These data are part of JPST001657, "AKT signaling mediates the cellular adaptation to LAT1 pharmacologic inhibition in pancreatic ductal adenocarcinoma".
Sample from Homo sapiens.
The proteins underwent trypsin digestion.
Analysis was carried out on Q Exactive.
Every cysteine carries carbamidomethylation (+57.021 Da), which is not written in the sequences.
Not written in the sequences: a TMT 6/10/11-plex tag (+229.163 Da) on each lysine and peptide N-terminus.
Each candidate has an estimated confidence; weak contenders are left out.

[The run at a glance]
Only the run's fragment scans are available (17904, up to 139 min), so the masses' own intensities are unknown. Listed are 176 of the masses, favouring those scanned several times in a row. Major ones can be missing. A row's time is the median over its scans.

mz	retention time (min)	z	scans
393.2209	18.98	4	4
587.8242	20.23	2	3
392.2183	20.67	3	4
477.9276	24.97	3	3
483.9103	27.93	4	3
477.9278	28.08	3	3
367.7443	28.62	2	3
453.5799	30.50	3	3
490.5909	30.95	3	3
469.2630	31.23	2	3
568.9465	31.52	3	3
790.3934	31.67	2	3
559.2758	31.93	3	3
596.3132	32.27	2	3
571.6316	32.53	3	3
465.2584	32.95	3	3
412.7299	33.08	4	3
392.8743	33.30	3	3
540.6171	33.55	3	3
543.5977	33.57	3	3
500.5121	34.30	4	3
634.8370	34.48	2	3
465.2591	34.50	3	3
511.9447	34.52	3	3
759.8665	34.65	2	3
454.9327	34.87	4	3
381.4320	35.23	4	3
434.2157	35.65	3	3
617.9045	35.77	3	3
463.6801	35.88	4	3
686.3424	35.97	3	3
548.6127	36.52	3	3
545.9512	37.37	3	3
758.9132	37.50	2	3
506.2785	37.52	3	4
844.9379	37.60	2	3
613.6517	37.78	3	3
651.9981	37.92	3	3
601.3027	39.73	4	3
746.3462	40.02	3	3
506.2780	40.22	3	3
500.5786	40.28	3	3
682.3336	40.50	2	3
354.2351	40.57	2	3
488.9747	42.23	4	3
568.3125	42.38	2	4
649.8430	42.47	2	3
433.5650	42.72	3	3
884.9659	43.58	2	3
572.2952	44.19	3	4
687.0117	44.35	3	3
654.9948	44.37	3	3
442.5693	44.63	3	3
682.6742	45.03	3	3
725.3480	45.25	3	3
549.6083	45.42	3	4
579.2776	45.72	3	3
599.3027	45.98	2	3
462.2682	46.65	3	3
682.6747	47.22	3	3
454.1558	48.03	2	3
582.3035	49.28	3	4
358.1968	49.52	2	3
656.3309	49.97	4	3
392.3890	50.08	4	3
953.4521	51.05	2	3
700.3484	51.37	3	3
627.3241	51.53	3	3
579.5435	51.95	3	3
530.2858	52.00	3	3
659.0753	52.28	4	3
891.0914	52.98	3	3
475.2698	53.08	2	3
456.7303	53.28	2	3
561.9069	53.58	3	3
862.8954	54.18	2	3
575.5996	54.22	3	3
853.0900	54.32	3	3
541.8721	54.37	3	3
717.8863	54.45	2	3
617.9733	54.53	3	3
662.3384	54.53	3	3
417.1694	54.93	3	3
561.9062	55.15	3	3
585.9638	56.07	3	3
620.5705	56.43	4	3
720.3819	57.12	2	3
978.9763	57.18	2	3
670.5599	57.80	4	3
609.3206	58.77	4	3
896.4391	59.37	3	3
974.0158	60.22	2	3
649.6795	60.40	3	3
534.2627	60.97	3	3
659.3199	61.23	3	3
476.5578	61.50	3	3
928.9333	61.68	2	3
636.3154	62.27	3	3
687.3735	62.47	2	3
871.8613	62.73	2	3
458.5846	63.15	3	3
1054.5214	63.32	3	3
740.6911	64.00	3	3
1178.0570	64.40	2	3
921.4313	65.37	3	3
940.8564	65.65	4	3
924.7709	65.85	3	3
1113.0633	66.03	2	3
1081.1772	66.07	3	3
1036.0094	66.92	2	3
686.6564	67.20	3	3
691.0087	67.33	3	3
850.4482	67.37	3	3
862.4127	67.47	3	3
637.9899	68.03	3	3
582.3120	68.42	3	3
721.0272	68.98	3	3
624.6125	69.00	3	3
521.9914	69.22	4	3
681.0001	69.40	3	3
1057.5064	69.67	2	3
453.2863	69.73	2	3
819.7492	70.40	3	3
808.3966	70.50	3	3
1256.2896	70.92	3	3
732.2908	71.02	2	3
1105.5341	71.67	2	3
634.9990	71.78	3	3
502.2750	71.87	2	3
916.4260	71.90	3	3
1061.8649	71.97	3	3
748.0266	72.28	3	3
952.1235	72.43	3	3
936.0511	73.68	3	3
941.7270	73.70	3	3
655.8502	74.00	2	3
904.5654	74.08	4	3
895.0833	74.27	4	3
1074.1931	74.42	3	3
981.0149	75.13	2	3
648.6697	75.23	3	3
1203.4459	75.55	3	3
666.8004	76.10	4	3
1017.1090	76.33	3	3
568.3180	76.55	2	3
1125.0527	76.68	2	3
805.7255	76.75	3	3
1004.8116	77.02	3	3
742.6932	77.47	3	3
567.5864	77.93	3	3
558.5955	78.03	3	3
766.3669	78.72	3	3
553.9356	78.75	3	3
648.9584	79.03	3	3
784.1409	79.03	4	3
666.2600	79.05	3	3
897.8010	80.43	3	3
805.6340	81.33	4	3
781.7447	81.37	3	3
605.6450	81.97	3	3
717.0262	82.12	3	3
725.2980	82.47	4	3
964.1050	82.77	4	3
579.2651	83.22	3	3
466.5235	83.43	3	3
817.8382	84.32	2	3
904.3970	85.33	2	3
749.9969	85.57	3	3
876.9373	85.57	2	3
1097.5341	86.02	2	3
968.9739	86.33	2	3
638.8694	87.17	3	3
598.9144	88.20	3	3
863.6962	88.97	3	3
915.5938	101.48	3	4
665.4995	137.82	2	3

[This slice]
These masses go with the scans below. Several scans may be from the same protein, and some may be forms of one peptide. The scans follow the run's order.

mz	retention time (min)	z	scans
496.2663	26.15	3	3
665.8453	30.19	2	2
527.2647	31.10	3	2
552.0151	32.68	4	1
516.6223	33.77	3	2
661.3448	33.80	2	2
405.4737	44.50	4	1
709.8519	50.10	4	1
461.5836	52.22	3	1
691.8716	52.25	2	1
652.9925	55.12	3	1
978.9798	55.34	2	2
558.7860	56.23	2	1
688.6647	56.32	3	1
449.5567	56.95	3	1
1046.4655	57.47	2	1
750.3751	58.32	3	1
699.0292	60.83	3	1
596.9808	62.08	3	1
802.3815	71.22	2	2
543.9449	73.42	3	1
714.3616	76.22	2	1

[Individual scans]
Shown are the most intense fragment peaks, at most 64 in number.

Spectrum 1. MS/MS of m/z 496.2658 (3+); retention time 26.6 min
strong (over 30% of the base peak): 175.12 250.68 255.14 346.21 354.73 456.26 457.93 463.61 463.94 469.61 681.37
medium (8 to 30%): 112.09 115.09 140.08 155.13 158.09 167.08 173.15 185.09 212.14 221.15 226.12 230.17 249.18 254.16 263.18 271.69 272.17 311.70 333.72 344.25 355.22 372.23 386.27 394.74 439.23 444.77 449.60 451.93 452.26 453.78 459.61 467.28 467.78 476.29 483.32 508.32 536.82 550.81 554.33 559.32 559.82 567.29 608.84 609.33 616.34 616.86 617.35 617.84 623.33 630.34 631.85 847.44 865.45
Proposed sequence: RRPS[Phospho]PQPSPR - secure, 99%
From: Serine/arginine repetitive matrix protein 2 (SRRM2, Q9UQ35)
Fragment annotation: {"175.12": "y1", "272.17": "y2", "456.26": "y4", "681.37": "y6", "386.27": "b1", "271.69": "b2²⁺", "158.09": "y1-NH3", "254.16": "y2-H2O", "255.14": "y2-NH3", "439.23": "y4-NH3", "567.29": "y5-NH3", "847.44": "y8-H3PO4", "263.18": "b2-NH3²⁺", "311.70": "b3-NH3²⁺", "354.73": "b4-H3PO4²⁺", "467.28": "b6-H3PO4²⁺", "559.32": "b8-H3PO4²⁺", "463.61": "p-H3PO4³⁺", "112.09": "Imm-R-NH3", "230.17": "intact tag"}

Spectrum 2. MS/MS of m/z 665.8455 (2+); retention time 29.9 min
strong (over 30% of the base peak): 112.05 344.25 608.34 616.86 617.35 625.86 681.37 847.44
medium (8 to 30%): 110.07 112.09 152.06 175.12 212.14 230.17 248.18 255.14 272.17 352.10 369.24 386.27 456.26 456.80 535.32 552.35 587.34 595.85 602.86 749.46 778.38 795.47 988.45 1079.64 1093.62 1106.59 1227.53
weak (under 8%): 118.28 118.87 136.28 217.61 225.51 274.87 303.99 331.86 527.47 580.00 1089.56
Relative to scan 1, the neutral mass is about 156.10 Da lighter. Shared peaks include that scan's b1, y1, y2, y4 and y6.
Proposed sequence: RPS[Phospho]PQPSPR - secure, 98%
From: Serine/arginine repetitive matrix protein 2 (SRRM2, Q9UQ35)
Fragment annotation: {"175.12": "y1", "272.17": "y2", "456.26": "y4", "681.37": "y6", "386.27": "b1", "255.14": "y2-NH3", "847.44": "y8-H3PO4", "552.35": "b3-H3PO4", "616.86": "p-H3PO4²⁺", "112.09": "Imm-R-NH3", "230.17": "intact tag"}

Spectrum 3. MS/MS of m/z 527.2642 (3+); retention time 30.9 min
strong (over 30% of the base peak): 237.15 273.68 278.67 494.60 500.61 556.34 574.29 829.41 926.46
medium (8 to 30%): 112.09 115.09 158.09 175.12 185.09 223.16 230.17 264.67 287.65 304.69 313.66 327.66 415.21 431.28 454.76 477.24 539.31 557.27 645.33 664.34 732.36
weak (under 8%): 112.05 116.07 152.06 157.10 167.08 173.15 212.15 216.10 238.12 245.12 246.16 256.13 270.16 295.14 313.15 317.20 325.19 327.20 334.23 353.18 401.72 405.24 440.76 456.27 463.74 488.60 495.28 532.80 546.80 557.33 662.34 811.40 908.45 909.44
Proposed sequence: SRT[Phospho]PPSAPSQSR - secure, 99%
From: Serine/arginine repetitive matrix protein 2 (SRRM2, Q9UQ35)
Fragment annotation: {"175.12": "y1", "477.24": "y4", "574.29": "y5", "287.65": "y5²⁺", "645.33": "y6", "732.36": "y7", "829.41": "y8", "415.21": "y8²⁺", "926.46": "y9", "463.74": "y9²⁺", "317.20": "b1", "237.15": "b2²⁺", "327.66": "b3²⁺", "158.09": "y1-NH3", "245.12": "y2-NH3", "557.27": "y5-NH3", "811.40": "y8-H2O", "908.45": "y9-H2O", "909.44": "y9-NH3", "456.27": "b2-NH3", "556.34": "b3-H3PO4", "278.67": "b3-H3PO4²⁺", "327.20": "b4-H3PO4²⁺", "454.76": "b7-H3PO4²⁺", "546.80": "b9-H3PO4²⁺", "494.60": "p-H3PO4³⁺", "157.10": "int(PS-CO)", "167.08": "int(PS-H2O)", "185.09": "int(PS)", "216.10": "int(SQ)", "238.12": "int(PSA-H2O)", "256.13": "int(PSA)", "295.14": "int(PSQ-H2O)", "313.15": "int(PSQ)", "353.18": "int(PPSA)", "112.09": "Imm-R-NH3", "230.17": "intact tag"}

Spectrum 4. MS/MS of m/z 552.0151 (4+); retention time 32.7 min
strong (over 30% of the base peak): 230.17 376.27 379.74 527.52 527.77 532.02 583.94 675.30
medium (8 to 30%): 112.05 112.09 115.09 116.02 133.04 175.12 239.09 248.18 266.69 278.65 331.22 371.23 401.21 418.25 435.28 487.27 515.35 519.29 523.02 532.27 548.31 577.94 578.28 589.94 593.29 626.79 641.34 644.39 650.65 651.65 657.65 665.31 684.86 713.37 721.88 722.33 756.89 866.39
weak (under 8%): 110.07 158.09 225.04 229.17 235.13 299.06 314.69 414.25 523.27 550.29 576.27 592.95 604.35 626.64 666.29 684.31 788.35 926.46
Proposed sequence: TSCSGSGERES[Phospho]PERK - secure, 99%
From: tRNA endonuclease ANKZF1 (ANKZF1, Q9H8Y5)
Fragment annotation: {"376.27": "y1", "266.69": "y2²⁺", "379.74": "y4²⁺", "331.22": "b1", "418.25": "b2", "578.28": "b3", "665.31": "b4", "722.33": "b5", "866.39": "b7", "576.27": "b9²⁺", "515.35": "y2-NH3", "644.39": "y3-NH3", "371.23": "y4-NH3²⁺", "414.25": "y5-H3PO4²⁺", "721.88": "y11-H3PO4²⁺", "675.30": "b11-H3PO4²⁺", "788.35": "b13-H3PO4²⁺", "550.29": "a3", "527.52": "p-H3PO4⁴⁺", "112.09": "Imm-R-NH3", "133.04": "Imm-C(cam)", "230.17": "intact tag", "527.77": "p-H3PO4⁴⁺ M+1"}

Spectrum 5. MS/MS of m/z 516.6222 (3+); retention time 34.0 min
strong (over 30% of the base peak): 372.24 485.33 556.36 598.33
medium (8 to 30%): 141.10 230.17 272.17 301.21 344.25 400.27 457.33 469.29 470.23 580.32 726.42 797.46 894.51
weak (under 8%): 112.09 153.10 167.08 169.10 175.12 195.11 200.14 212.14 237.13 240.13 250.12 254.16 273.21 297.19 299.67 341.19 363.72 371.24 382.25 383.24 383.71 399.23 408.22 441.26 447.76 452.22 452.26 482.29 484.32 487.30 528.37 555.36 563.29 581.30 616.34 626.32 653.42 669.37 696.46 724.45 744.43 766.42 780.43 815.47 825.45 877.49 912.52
Proposed sequence: NLVPQQAT[Phospho]VIR - probable, 90%
From: Potassium-transporting ATPase alpha chain 1 (ATP4A, P20648)
Fragment annotation: {"175.12": "y1", "556.36": "b3", "653.42": "b4", "797.46": "y7-H3PO4", "399.23": "y7-H3PO4²⁺", "894.51": "y8-H3PO4", "447.76": "y8-H3PO4²⁺", "528.37": "a3", "112.09": "Imm-R-NH3", "230.17": "intact tag"}

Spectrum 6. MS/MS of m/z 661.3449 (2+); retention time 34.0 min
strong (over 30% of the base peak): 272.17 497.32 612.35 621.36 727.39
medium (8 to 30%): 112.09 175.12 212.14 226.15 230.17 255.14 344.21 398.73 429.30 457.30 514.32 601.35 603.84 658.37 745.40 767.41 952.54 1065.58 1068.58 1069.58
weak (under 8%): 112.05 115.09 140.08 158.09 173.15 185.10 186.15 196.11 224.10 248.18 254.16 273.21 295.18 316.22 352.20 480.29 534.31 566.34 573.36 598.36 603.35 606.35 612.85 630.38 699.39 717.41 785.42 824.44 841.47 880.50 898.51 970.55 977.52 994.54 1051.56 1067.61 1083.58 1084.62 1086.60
Proposed sequence: no reliable match

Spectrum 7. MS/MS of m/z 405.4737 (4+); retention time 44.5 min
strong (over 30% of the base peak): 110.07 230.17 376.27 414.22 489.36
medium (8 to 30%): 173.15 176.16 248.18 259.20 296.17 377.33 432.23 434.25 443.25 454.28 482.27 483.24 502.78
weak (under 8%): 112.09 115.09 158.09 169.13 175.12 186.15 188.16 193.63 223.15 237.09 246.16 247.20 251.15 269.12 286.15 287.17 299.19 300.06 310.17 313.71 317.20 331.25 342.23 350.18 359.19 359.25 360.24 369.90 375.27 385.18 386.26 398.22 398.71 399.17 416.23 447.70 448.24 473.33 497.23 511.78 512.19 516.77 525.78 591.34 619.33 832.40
Proposed sequence: S[Phospho]DERPVHIK - secure, 99%
From: E3 ubiquitin-protein ligase TRIM33 (TRIM33, Q9UPN9)
Fragment annotation: {"376.27": "y1", "489.36": "y2", "313.71": "y3²⁺", "369.90": "y7³⁺", "512.19": "b2", "399.17": "b4²⁺", "447.70": "b5²⁺", "497.23": "b6²⁺", "359.25": "y1-NH3", "414.22": "b2-H3PO4", "350.18": "b4-H3PO4²⁺", "398.71": "b5-H3PO4²⁺", "448.24": "b6-H3PO4²⁺", "516.77": "b7-H3PO4²⁺", "223.15": "int(HI-CO)", "251.15": "int(HI)", "286.15": "int(ER)", "482.27": "int(ERPV)", "110.07": "Imm-H", "112.09": "Imm-R-NH3", "230.17": "intact tag"}

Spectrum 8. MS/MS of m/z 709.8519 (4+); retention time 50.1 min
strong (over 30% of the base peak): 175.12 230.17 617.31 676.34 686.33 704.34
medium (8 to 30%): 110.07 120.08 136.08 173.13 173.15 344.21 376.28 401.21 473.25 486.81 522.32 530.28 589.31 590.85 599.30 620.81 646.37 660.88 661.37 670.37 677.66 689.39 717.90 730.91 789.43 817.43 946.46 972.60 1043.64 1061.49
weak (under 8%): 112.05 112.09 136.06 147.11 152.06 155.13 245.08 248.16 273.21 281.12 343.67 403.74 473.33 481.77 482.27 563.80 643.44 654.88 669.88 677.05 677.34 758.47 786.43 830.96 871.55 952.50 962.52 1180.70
Proposed sequence: NEGSSIEDAQTS[Phospho]QHATLKPER - probable, 90%; else NEGSSIEDAQT[Phospho]SQHATLKPER - outside chance, 5%
The fragments leave the site open.
From: CASP8-associated protein 2 (CASP8AP2, Q9UKL3)
Fragment annotation, assuming the first: {"175.12": "y1", "401.21": "y3", "758.47": "y4", "871.55": "y5", "972.60": "y6", "486.81": "y6²⁺", "1043.64": "y7", "522.32": "y7²⁺", "1180.70": "y8", "590.85": "y8²⁺", "654.88": "y9²⁺", "344.21": "b1", "473.25": "b2", "530.28": "b3", "617.31": "b4", "704.34": "b5", "817.43": "b6", "946.46": "b7", "1061.49": "b8", "646.37": "y9-NH3²⁺", "689.39": "y10-H3PO4²⁺", "599.30": "b4-H2O", "686.33": "b5-H2O", "589.31": "a4", "676.34": "a5", "789.43": "a6", "245.08": "int(ED)", "643.44": "int(ATLK)", "110.07": "Imm-H", "112.09": "Imm-R-NH3", "230.17": "intact tag"}

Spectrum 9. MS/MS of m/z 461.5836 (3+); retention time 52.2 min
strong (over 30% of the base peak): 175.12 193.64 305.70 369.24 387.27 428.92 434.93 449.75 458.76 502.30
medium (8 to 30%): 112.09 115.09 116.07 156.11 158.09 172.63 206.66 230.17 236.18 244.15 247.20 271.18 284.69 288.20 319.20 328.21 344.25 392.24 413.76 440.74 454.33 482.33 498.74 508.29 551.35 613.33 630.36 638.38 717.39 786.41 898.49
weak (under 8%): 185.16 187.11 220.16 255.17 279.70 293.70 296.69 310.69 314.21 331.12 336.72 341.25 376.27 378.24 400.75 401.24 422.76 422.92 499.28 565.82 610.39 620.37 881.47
Proposed sequence: RLS[Phospho]SQDVLR - probable, 95%; else RLSS[Phospho]QDVLR - outside chance, 5%
The fragments leave the site open.
From: Histone acetyltransferase KAT6A (KAT6A, Q92794)
Fragment annotation, assuming the first: {"175.12": "y1", "288.20": "y2", "387.27": "y3", "502.30": "y4", "630.36": "y5", "717.39": "y6", "193.64": "b1²⁺", "498.74": "b6²⁺", "158.09": "y1-NH3", "271.18": "y2-NH3", "613.33": "y5-NH3", "786.41": "y7-H3PO4", "482.33": "b2-NH3", "284.69": "b3-H3PO4²⁺", "328.21": "b4-H3PO4²⁺", "392.24": "b5-H3PO4²⁺", "898.49": "b6-H3PO4", "449.75": "b6-H3PO4²⁺", "499.28": "b7-H3PO4²⁺", "428.92": "p-H3PO4³⁺", "331.12": "int(SQD)", "112.09": "Imm-R-NH3", "230.17": "intact tag"}

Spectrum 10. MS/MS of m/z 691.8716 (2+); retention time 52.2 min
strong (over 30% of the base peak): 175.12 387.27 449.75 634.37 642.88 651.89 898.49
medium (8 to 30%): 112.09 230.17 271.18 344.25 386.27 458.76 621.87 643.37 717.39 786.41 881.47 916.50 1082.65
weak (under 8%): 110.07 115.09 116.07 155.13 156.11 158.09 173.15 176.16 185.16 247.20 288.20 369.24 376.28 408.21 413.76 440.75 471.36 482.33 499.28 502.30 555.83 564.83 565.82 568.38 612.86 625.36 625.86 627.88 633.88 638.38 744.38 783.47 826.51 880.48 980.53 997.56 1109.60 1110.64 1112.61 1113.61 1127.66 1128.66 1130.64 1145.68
Same neutral mass as scan 9, at another charge and at about the same time. The peaks in common include scan 9's y1, y2, y3, y4 and y6.
Proposed sequence: RLS[Phospho]SQDVLR - secure, 98%
From: Histone acetyltransferase KAT6A (KAT6A, Q92794)
Fragment annotation: {"175.12": "y1", "288.20": "y2", "387.27": "y3", "502.30": "y4", "717.39": "y6", "386.27": "b1", "158.09": "y1-NH3", "271.18": "y2-NH3", "786.41": "y7-H3PO4", "482.33": "b2-NH3", "568.38": "b3-H3PO4", "783.47": "b5-H3PO4", "898.49": "b6-H3PO4", "449.75": "b6-H3PO4²⁺", "997.56": "b7-H3PO4", "499.28": "b7-H3PO4²⁺", "1110.64": "b8-H3PO4", "555.83": "b8-H3PO4²⁺", "471.36": "a2", "642.88": "p-H3PO4²⁺", "112.09": "Imm-R-NH3", "230.17": "intact tag"}

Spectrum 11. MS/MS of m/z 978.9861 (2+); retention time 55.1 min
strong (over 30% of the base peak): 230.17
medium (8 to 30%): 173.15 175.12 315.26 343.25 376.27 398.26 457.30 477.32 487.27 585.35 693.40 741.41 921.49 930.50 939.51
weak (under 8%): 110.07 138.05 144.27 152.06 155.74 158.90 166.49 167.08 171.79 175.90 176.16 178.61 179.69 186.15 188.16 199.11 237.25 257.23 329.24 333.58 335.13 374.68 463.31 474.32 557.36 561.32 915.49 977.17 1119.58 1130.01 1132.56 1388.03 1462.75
Proposed sequence: LNQSS[Phospho]PDNVTDTK - favoured, 70%; else LNQS[Phospho]SPDNVTDTK - outside chance, 30%
The fragments leave the site open.
From: Calmodulin-regulated spectrin-associated protein 2 (CAMSAP2, Q08AD1)
Fragment annotation, assuming the first: {"376.27": "y1", "477.32": "y2", "693.40": "y4", "343.25": "b1", "457.30": "b2", "585.35": "b3", "741.41": "b5-H3PO4", "315.26": "a1", "557.36": "a3", "230.17": "intact tag"}

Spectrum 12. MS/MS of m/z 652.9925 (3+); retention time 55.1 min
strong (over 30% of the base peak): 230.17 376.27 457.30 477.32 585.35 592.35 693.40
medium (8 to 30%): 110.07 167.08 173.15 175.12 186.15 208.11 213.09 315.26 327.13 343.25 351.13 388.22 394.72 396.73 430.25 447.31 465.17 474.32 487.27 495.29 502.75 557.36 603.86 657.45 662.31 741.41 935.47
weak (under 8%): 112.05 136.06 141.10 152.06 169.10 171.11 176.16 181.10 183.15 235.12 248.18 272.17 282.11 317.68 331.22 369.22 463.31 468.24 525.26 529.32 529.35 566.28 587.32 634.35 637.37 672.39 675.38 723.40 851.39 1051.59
Proposed sequence: LNQSS[Phospho]PDNVTDTK - secure, 98%
From: Calmodulin-regulated spectrin-associated protein 2 (CAMSAP2, Q08AD1)
Fragment annotation: {"376.27": "y1", "477.32": "y2", "592.35": "y3", "693.40": "y4", "343.25": "b1", "457.30": "b2", "585.35": "b3", "672.39": "b4", "675.38": "y4-H2O", "502.75": "y7-NH3²⁺", "741.41": "b5-H3PO4", "315.26": "a1", "557.36": "a3", "213.09": "int(PD)", "327.13": "int(PDN)", "230.17": "intact tag"}

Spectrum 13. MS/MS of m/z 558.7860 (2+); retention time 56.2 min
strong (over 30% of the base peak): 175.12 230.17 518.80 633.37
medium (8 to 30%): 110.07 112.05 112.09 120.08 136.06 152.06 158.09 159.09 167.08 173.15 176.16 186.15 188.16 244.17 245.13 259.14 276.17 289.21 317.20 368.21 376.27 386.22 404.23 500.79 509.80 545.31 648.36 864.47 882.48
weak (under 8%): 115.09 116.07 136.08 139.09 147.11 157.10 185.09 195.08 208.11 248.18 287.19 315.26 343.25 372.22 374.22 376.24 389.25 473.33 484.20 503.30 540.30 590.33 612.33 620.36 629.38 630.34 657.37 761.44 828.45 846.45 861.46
Proposed sequence: SS[Phospho]PFLTR - secure, 98%
From: Roquin-2 (RC3H2, Q9HBD1)
Fragment annotation: {"175.12": "y1", "276.17": "y2", "389.25": "y3", "633.37": "y5", "317.20": "b1", "484.20": "b2", "158.09": "y1-NH3", "259.14": "y2-NH3", "372.22": "y3-NH3", "386.22": "b2-H3PO4", "630.34": "b4-H3PO4", "289.21": "a1", "509.80": "p-H3PO4²⁺", "112.09": "Imm-R-NH3", "120.08": "Imm-F", "230.17": "intact tag"}

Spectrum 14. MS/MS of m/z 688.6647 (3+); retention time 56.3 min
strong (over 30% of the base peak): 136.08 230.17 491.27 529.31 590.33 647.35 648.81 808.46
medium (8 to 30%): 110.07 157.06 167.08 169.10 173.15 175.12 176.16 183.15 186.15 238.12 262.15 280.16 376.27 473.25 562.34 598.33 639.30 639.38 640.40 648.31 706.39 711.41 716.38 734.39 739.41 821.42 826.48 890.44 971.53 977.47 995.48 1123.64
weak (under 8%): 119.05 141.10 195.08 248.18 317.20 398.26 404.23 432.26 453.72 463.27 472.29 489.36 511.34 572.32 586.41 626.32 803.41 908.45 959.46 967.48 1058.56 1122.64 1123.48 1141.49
Proposed sequence: SSSVGSSSSYPIS[Phospho]PAVSR - secure, 99%
From: Plectin (PLEC, Q15149)
Fragment annotation: {"175.12": "y1", "262.15": "y2", "432.26": "y4", "529.31": "y5", "453.72": "y8²⁺", "317.20": "b1", "404.23": "b2", "491.27": "b3", "590.33": "b4", "647.35": "b5", "734.39": "b6", "821.42": "b7", "908.45": "b8", "995.48": "b9", "598.33": "y6-H3PO4", "711.41": "y7-H3PO4", "808.46": "y8-H3PO4", "971.53": "y9-H3PO4", "1058.56": "y10-H3PO4", "473.25": "b3-H2O", "572.32": "b4-H2O", "716.38": "b6-H2O", "803.41": "b7-H2O", "890.44": "b8-H2O", "977.47": "b9-H2O", "463.27": "a3", "562.34": "a4", "706.39": "a6", "967.48": "a9", "141.10": "int(PA-CO)", "169.10": "int(PA)", "136.08": "Imm-Y", "230.17": "intact tag"}

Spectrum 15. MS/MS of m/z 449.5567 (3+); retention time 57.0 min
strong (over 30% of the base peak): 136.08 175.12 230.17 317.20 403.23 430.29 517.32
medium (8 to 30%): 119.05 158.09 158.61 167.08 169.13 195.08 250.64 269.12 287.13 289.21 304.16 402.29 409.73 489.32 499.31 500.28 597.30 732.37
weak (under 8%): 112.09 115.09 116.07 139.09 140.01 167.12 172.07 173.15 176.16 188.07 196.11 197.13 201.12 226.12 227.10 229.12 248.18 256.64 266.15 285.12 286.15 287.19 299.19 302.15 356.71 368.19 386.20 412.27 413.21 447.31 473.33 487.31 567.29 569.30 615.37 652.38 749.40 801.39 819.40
Proposed sequence: SLSYS[Phospho]PVER - secure, 99%
From: Serine/arginine repetitive matrix protein 2 (SRRM2, Q9UQ35)
Fragment annotation: {"175.12": "y1", "304.16": "y2", "403.23": "y3", "500.28": "y4", "250.64": "y4²⁺", "317.20": "b1", "430.29": "b2", "517.32": "b3", "158.09": "y1-NH3", "286.15": "y2-H2O", "287.13": "y2-NH3", "386.20": "y3-NH3", "569.30": "y5-H3PO4", "732.37": "y6-H3PO4", "819.40": "y7-H3PO4", "412.27": "b2-H2O", "499.31": "b3-H2O", "749.40": "b5-H3PO4", "289.21": "a1", "402.29": "a2", "489.32": "a3", "169.13": "int(PV-CO)", "197.13": "int(PV)", "201.12": "int(LS)", "229.12": "int(VE)", "112.09": "Imm-R-NH3", "136.08": "Imm-Y", "230.17": "intact tag"}

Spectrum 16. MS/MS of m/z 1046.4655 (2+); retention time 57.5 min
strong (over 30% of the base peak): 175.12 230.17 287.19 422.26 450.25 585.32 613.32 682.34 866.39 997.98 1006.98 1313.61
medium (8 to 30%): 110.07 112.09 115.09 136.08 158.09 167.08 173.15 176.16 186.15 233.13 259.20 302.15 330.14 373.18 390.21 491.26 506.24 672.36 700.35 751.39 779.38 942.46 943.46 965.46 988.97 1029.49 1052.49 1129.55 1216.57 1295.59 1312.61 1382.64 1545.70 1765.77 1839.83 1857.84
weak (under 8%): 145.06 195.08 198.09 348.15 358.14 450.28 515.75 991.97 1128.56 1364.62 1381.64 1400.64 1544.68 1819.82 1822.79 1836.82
Proposed sequence: GYYS[Phospho]PYSVSGSGSTAGSR - secure, 99%
From: Plectin (PLEC, Q15149)
Fragment annotation: {"175.12": "y1", "390.21": "y4", "491.26": "y5", "866.39": "y10", "965.46": "y11", "1052.49": "y12", "1312.61": "y14", "287.19": "b1", "450.25": "b2", "613.32": "b3", "158.09": "y1-NH3", "302.15": "y3-NH3", "373.18": "y4-NH3", "1295.59": "y14-NH3", "1381.64": "y15-H3PO4", "682.34": "b4-H3PO4", "942.46": "b6-H3PO4", "1029.49": "b7-H3PO4", "1128.56": "b8-H3PO4", "1819.82": "b17-H3PO4", "259.20": "a1", "422.26": "a2", "585.32": "a3", "145.06": "int(SG)", "330.14": "int(PYS-H2O)", "348.15": "int(PYS)", "112.09": "Imm-R-NH3", "136.08": "Imm-Y", "230.17": "intact tag", "943.46": "b6-H3PO4 M+1"}

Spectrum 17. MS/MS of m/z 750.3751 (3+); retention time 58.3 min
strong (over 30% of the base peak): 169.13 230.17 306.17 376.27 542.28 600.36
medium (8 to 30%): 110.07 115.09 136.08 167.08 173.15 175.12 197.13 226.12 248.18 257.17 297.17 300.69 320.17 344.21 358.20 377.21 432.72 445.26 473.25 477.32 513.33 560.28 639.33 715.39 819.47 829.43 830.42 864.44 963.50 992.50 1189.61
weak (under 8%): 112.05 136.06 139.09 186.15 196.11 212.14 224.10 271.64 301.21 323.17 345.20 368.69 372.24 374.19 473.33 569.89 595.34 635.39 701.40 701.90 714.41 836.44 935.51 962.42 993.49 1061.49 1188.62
Proposed sequence: NES[Phospho]PPQVPVYNNSHK selected as M+1 - probable, 85%; else none of these - outside chance, 15%
From: CASP8-associated protein 2 (CASP8AP2, Q9UKL3)
Fragment annotation: {"376.27": "y1", "513.33": "y2", "257.17": "y2²⁺", "600.36": "y3", "300.69": "y3²⁺", "714.41": "y4", "344.21": "b1", "473.25": "b2", "962.42": "b6", "1061.49": "b7", "542.28": "b3-H3PO4", "639.33": "b4-H3PO4", "864.44": "b6-H3PO4", "963.50": "b7-H3PO4", "445.26": "a2", "323.17": "int(PPQ)", "110.07": "Imm-H", "136.08": "Imm-Y", "230.17": "intact tag"}

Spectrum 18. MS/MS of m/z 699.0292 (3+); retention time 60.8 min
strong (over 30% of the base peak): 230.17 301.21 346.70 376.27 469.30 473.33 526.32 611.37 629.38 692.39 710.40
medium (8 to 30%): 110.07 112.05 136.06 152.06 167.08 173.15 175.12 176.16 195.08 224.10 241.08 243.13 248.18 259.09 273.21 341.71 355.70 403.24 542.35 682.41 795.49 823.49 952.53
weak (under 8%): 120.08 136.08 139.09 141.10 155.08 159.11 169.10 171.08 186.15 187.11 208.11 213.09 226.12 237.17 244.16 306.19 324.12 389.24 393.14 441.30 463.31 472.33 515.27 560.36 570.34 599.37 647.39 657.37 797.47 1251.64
Proposed sequence: APAGPSLEET[Phospho]SVSSPK - uncertain, 40%; else APAGPSLEETS[Phospho]VSSPK - outside chance, 30%; else APAGPSLEETSVSS[Phospho]PK - outside chance, 15%; else APAGPSLEETSVS[Phospho]SPK - outside chance, 10%
The fragments leave the site open.
From: HEAT repeat-containing protein 6 (HEATR6, Q6AI08)
Fragment annotation, assuming the first: {"376.27": "y1", "473.33": "y2", "237.17": "y2²⁺", "560.36": "y3", "647.39": "y4", "301.21": "b1", "469.30": "b3", "526.32": "b4", "710.40": "b6", "823.49": "b7", "952.53": "b8", "542.35": "y3-H2O", "629.38": "y4-H2O", "692.39": "b6-H2O", "1251.64": "b11-H3PO4", "273.21": "a1", "441.30": "a3", "682.41": "a6", "795.49": "a7", "141.10": "int(PA-CO)", "155.08": "int(GP)", "159.11": "int(SV-CO)", "169.10": "int(PA)", "187.11": "int(SV)", "226.12": "int(PAG)", "241.08": "int(EE-H2O)", "243.13": "int(LE)", "259.09": "int(EE)", "230.17": "intact tag"}

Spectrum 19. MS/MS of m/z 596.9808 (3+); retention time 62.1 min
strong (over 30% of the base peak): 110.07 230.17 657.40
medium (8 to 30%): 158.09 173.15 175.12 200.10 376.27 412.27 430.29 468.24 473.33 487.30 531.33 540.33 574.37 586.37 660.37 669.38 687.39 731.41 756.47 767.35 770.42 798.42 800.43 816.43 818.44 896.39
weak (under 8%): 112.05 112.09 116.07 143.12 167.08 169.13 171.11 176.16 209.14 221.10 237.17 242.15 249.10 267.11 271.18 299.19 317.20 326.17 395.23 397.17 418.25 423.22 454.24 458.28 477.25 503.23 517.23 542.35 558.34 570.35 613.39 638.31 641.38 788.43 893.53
Proposed sequence: S[Phospho]LQEEHVAVAQLR - secure, 99%
From: Plectin (PLEC, Q15149)
Fragment annotation: {"175.12": "y1", "487.30": "y4", "586.37": "y5", "657.40": "y6", "756.47": "y7", "893.53": "y8", "397.17": "b1", "638.31": "b3", "767.35": "b4", "896.39": "b5", "517.23": "b6²⁺", "158.09": "y1-NH3", "271.18": "y2-NH3", "412.27": "b2-H3PO4", "540.33": "b3-H3PO4", "669.38": "b4-H3PO4", "798.42": "b5-H3PO4", "468.24": "b6-H3PO4²⁺", "143.12": "int(VA-CO)", "171.11": "int(VA)", "200.10": "int(AQ)", "242.15": "int(LQ)", "249.10": "int(EH-H2O)", "267.11": "int(EH)", "110.07": "Imm-H", "112.09": "Imm-R-NH3", "230.17": "intact tag"}

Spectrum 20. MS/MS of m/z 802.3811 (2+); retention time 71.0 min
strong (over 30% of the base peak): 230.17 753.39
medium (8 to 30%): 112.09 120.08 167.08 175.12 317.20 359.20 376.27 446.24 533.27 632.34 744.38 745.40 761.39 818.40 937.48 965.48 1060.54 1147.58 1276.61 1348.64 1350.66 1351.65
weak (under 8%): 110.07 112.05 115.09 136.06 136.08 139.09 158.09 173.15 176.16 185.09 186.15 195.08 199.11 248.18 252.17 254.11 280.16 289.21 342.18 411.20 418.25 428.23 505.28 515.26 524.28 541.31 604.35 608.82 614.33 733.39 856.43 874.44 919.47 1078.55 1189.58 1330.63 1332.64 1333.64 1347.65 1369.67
Proposed sequence: SESVEGFLS[Phospho]PSR - secure, 99%
From: Calmodulin-regulated spectrin-associated protein 2 (CAMSAP2, Q08AD1)
Fragment annotation: {"175.12": "y1", "359.20": "y3", "317.20": "b1", "446.24": "b2", "533.27": "b3", "632.34": "b4", "761.39": "b5", "818.40": "b6", "965.48": "b7", "1078.55": "b8", "158.09": "y1-NH3", "342.18": "y3-NH3", "428.23": "y4-H3PO4", "541.31": "y5-H3PO4", "745.40": "y7-H3PO4", "874.44": "y8-H3PO4", "1189.58": "y11-H3PO4", "515.26": "b3-H2O", "614.33": "b4-H2O", "1147.58": "b9-H3PO4", "289.21": "a1", "418.25": "a2", "505.28": "a3", "604.35": "a4", "733.39": "a5", "937.48": "a7", "753.39": "p-H3PO4²⁺", "167.08": "int(PS-H2O)", "185.09": "int(PS)", "112.09": "Imm-R-NH3", "120.08": "Imm-F", "230.17": "intact tag"}

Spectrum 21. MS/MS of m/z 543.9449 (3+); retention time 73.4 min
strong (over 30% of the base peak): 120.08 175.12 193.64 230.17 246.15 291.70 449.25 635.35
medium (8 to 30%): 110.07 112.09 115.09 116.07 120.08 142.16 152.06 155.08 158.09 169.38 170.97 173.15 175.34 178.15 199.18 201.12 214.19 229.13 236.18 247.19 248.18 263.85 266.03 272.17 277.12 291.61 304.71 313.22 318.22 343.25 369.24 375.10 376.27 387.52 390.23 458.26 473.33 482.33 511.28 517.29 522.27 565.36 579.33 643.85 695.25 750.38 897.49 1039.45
Proposed sequence: RLT[Phospho]AEDLFEAR - secure, 99%
From: Plectin (PLEC, Q15149)
Fragment annotation: {"175.12": "y1", "246.15": "y2", "522.27": "y4", "635.35": "y5", "750.38": "y6", "193.64": "b1²⁺", "158.09": "y1-NH3", "229.13": "y2-NH3", "482.33": "b2-NH3", "291.70": "b3-H3PO4²⁺", "897.49": "b6-H3PO4", "449.25": "b6-H3PO4²⁺", "579.33": "b8-H3PO4²⁺", "643.85": "b9-H3PO4²⁺", "511.28": "p-H3PO4³⁺", "277.12": "int(FE)", "112.09": "Imm-R-NH3", "120.08": "Imm-F", "230.17": "intact tag"}

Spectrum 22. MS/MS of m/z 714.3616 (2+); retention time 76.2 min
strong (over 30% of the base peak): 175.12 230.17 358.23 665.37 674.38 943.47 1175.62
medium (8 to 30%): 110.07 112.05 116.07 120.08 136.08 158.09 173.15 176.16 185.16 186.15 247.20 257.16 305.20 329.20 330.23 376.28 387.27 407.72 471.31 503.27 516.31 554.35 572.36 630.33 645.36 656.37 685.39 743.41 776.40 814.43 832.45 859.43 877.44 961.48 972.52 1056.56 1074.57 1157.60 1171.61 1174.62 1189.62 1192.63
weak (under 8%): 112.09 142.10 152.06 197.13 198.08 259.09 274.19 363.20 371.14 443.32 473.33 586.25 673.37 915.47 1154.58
Proposed sequence: QIT[Phospho]MEELVR - secure, 99%
From: Plectin (PLEC, Q15149)
Fragment annotation: {"175.12": "y1", "274.19": "y2", "387.27": "y3", "516.31": "y4", "645.36": "y5", "776.40": "y6", "358.23": "b1", "471.31": "b2", "158.09": "y1-NH3", "257.16": "y2-NH3", "859.43": "y7-H3PO4", "972.52": "y8-H3PO4", "554.35": "b3-H3PO4", "685.39": "b4-H3PO4", "814.43": "b5-H3PO4", "943.47": "b6-H3PO4", "1056.56": "b7-H3PO4", "330.23": "a1", "443.32": "a2", "665.37": "p-H3PO4²⁺", "259.09": "int(EE)", "112.09": "Imm-R-NH3", "230.17": "intact tag"}

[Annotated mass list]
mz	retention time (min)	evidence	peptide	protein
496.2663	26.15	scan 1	RRPS[Phospho]PQPSPR	SRRM2
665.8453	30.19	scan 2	RPS[Phospho]PQPSPR	SRRM2
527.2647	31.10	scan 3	SRT[Phospho]PPSAPSQSR	SRRM2
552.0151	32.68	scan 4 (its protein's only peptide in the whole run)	TSCSGSGERES[Phospho]PERK	ANKZF1 (rests on one peptide)
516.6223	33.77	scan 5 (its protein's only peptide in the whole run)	NLVPQQAT[Phospho]VIR	ATP4A (rests on one peptide)
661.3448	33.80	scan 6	no label	-
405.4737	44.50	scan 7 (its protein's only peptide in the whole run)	S[Phospho]DERPVHIK	TRIM33 (rests on one peptide)
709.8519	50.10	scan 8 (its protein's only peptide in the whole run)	NEGSSIEDAQTS[Phospho]QHATLKPER (site uncertain)	CASP8AP2 (rests on one peptide)
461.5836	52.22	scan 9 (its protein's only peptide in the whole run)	RLS[Phospho]SQDVLR (site uncertain)	KAT6A (rests on one peptide)
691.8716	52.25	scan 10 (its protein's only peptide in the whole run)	RLS[Phospho]SQDVLR	KAT6A (rests on one peptide)
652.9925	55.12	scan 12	LNQSS[Phospho]PDNVTDTK	CAMSAP2
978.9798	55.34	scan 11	LNQSS[Phospho]PDNVTDTK (site uncertain)	CAMSAP2
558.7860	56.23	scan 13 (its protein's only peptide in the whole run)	SS[Phospho]PFLTR	RC3H2 (rests on one peptide)
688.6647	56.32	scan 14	SSSVGSSSSYPIS[Phospho]PAVSR	PLEC
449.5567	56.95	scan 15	SLSYS[Phospho]PVER	SRRM2
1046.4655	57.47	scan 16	GYYS[Phospho]PYSVSGSGSTAGSR	PLEC
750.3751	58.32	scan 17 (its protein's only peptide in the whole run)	NES[Phospho]PPQVPVYNNSHK selected as M+1	CASP8AP2 (rests on one peptide)
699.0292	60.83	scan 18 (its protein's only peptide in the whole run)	APAGPSLEET[Phospho]SVSSPK (site uncertain)	HEATR6 (rests on one peptide)
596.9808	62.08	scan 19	S[Phospho]LQEEHVAVAQLR	PLEC
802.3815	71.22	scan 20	SESVEGFLS[Phospho]PSR	CAMSAP2
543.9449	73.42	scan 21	RLT[Phospho]AEDLFEAR	PLEC
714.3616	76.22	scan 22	QIT[Phospho]MEELVR	PLEC

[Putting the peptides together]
- Scans 1, 2, 3 and 15: 4 peptides of Serine/arginine repetitive matrix protein 2 (SRRM2, Q9UQ35). These scans cover residues 2407-2418 and 2690-2708 of its 2752 residues.
- Scans 8 and 17: 2 peptides of CASP8-associated protein 2 (CASP8AP2, Q9UKL3). These scans cover residues 873-887 and 1267-1287 of its 1982 residues.
- Scans 11, 12 and 20: 2 peptides of Calmodulin-regulated spectrin-associated protein 2 (CAMSAP2, Q08AD1). These scans cover residues 595-607 and 1311-1322 of its 1489 residues.
- Scans 14, 16, 19, 21 and 22: 5 peptides of Plectin (PLEC, Q15149). These scans cover residues 1732-1744, 3783-3793, 4028-4036, 4384-4401 and 4610-4627 of its 4684 residues.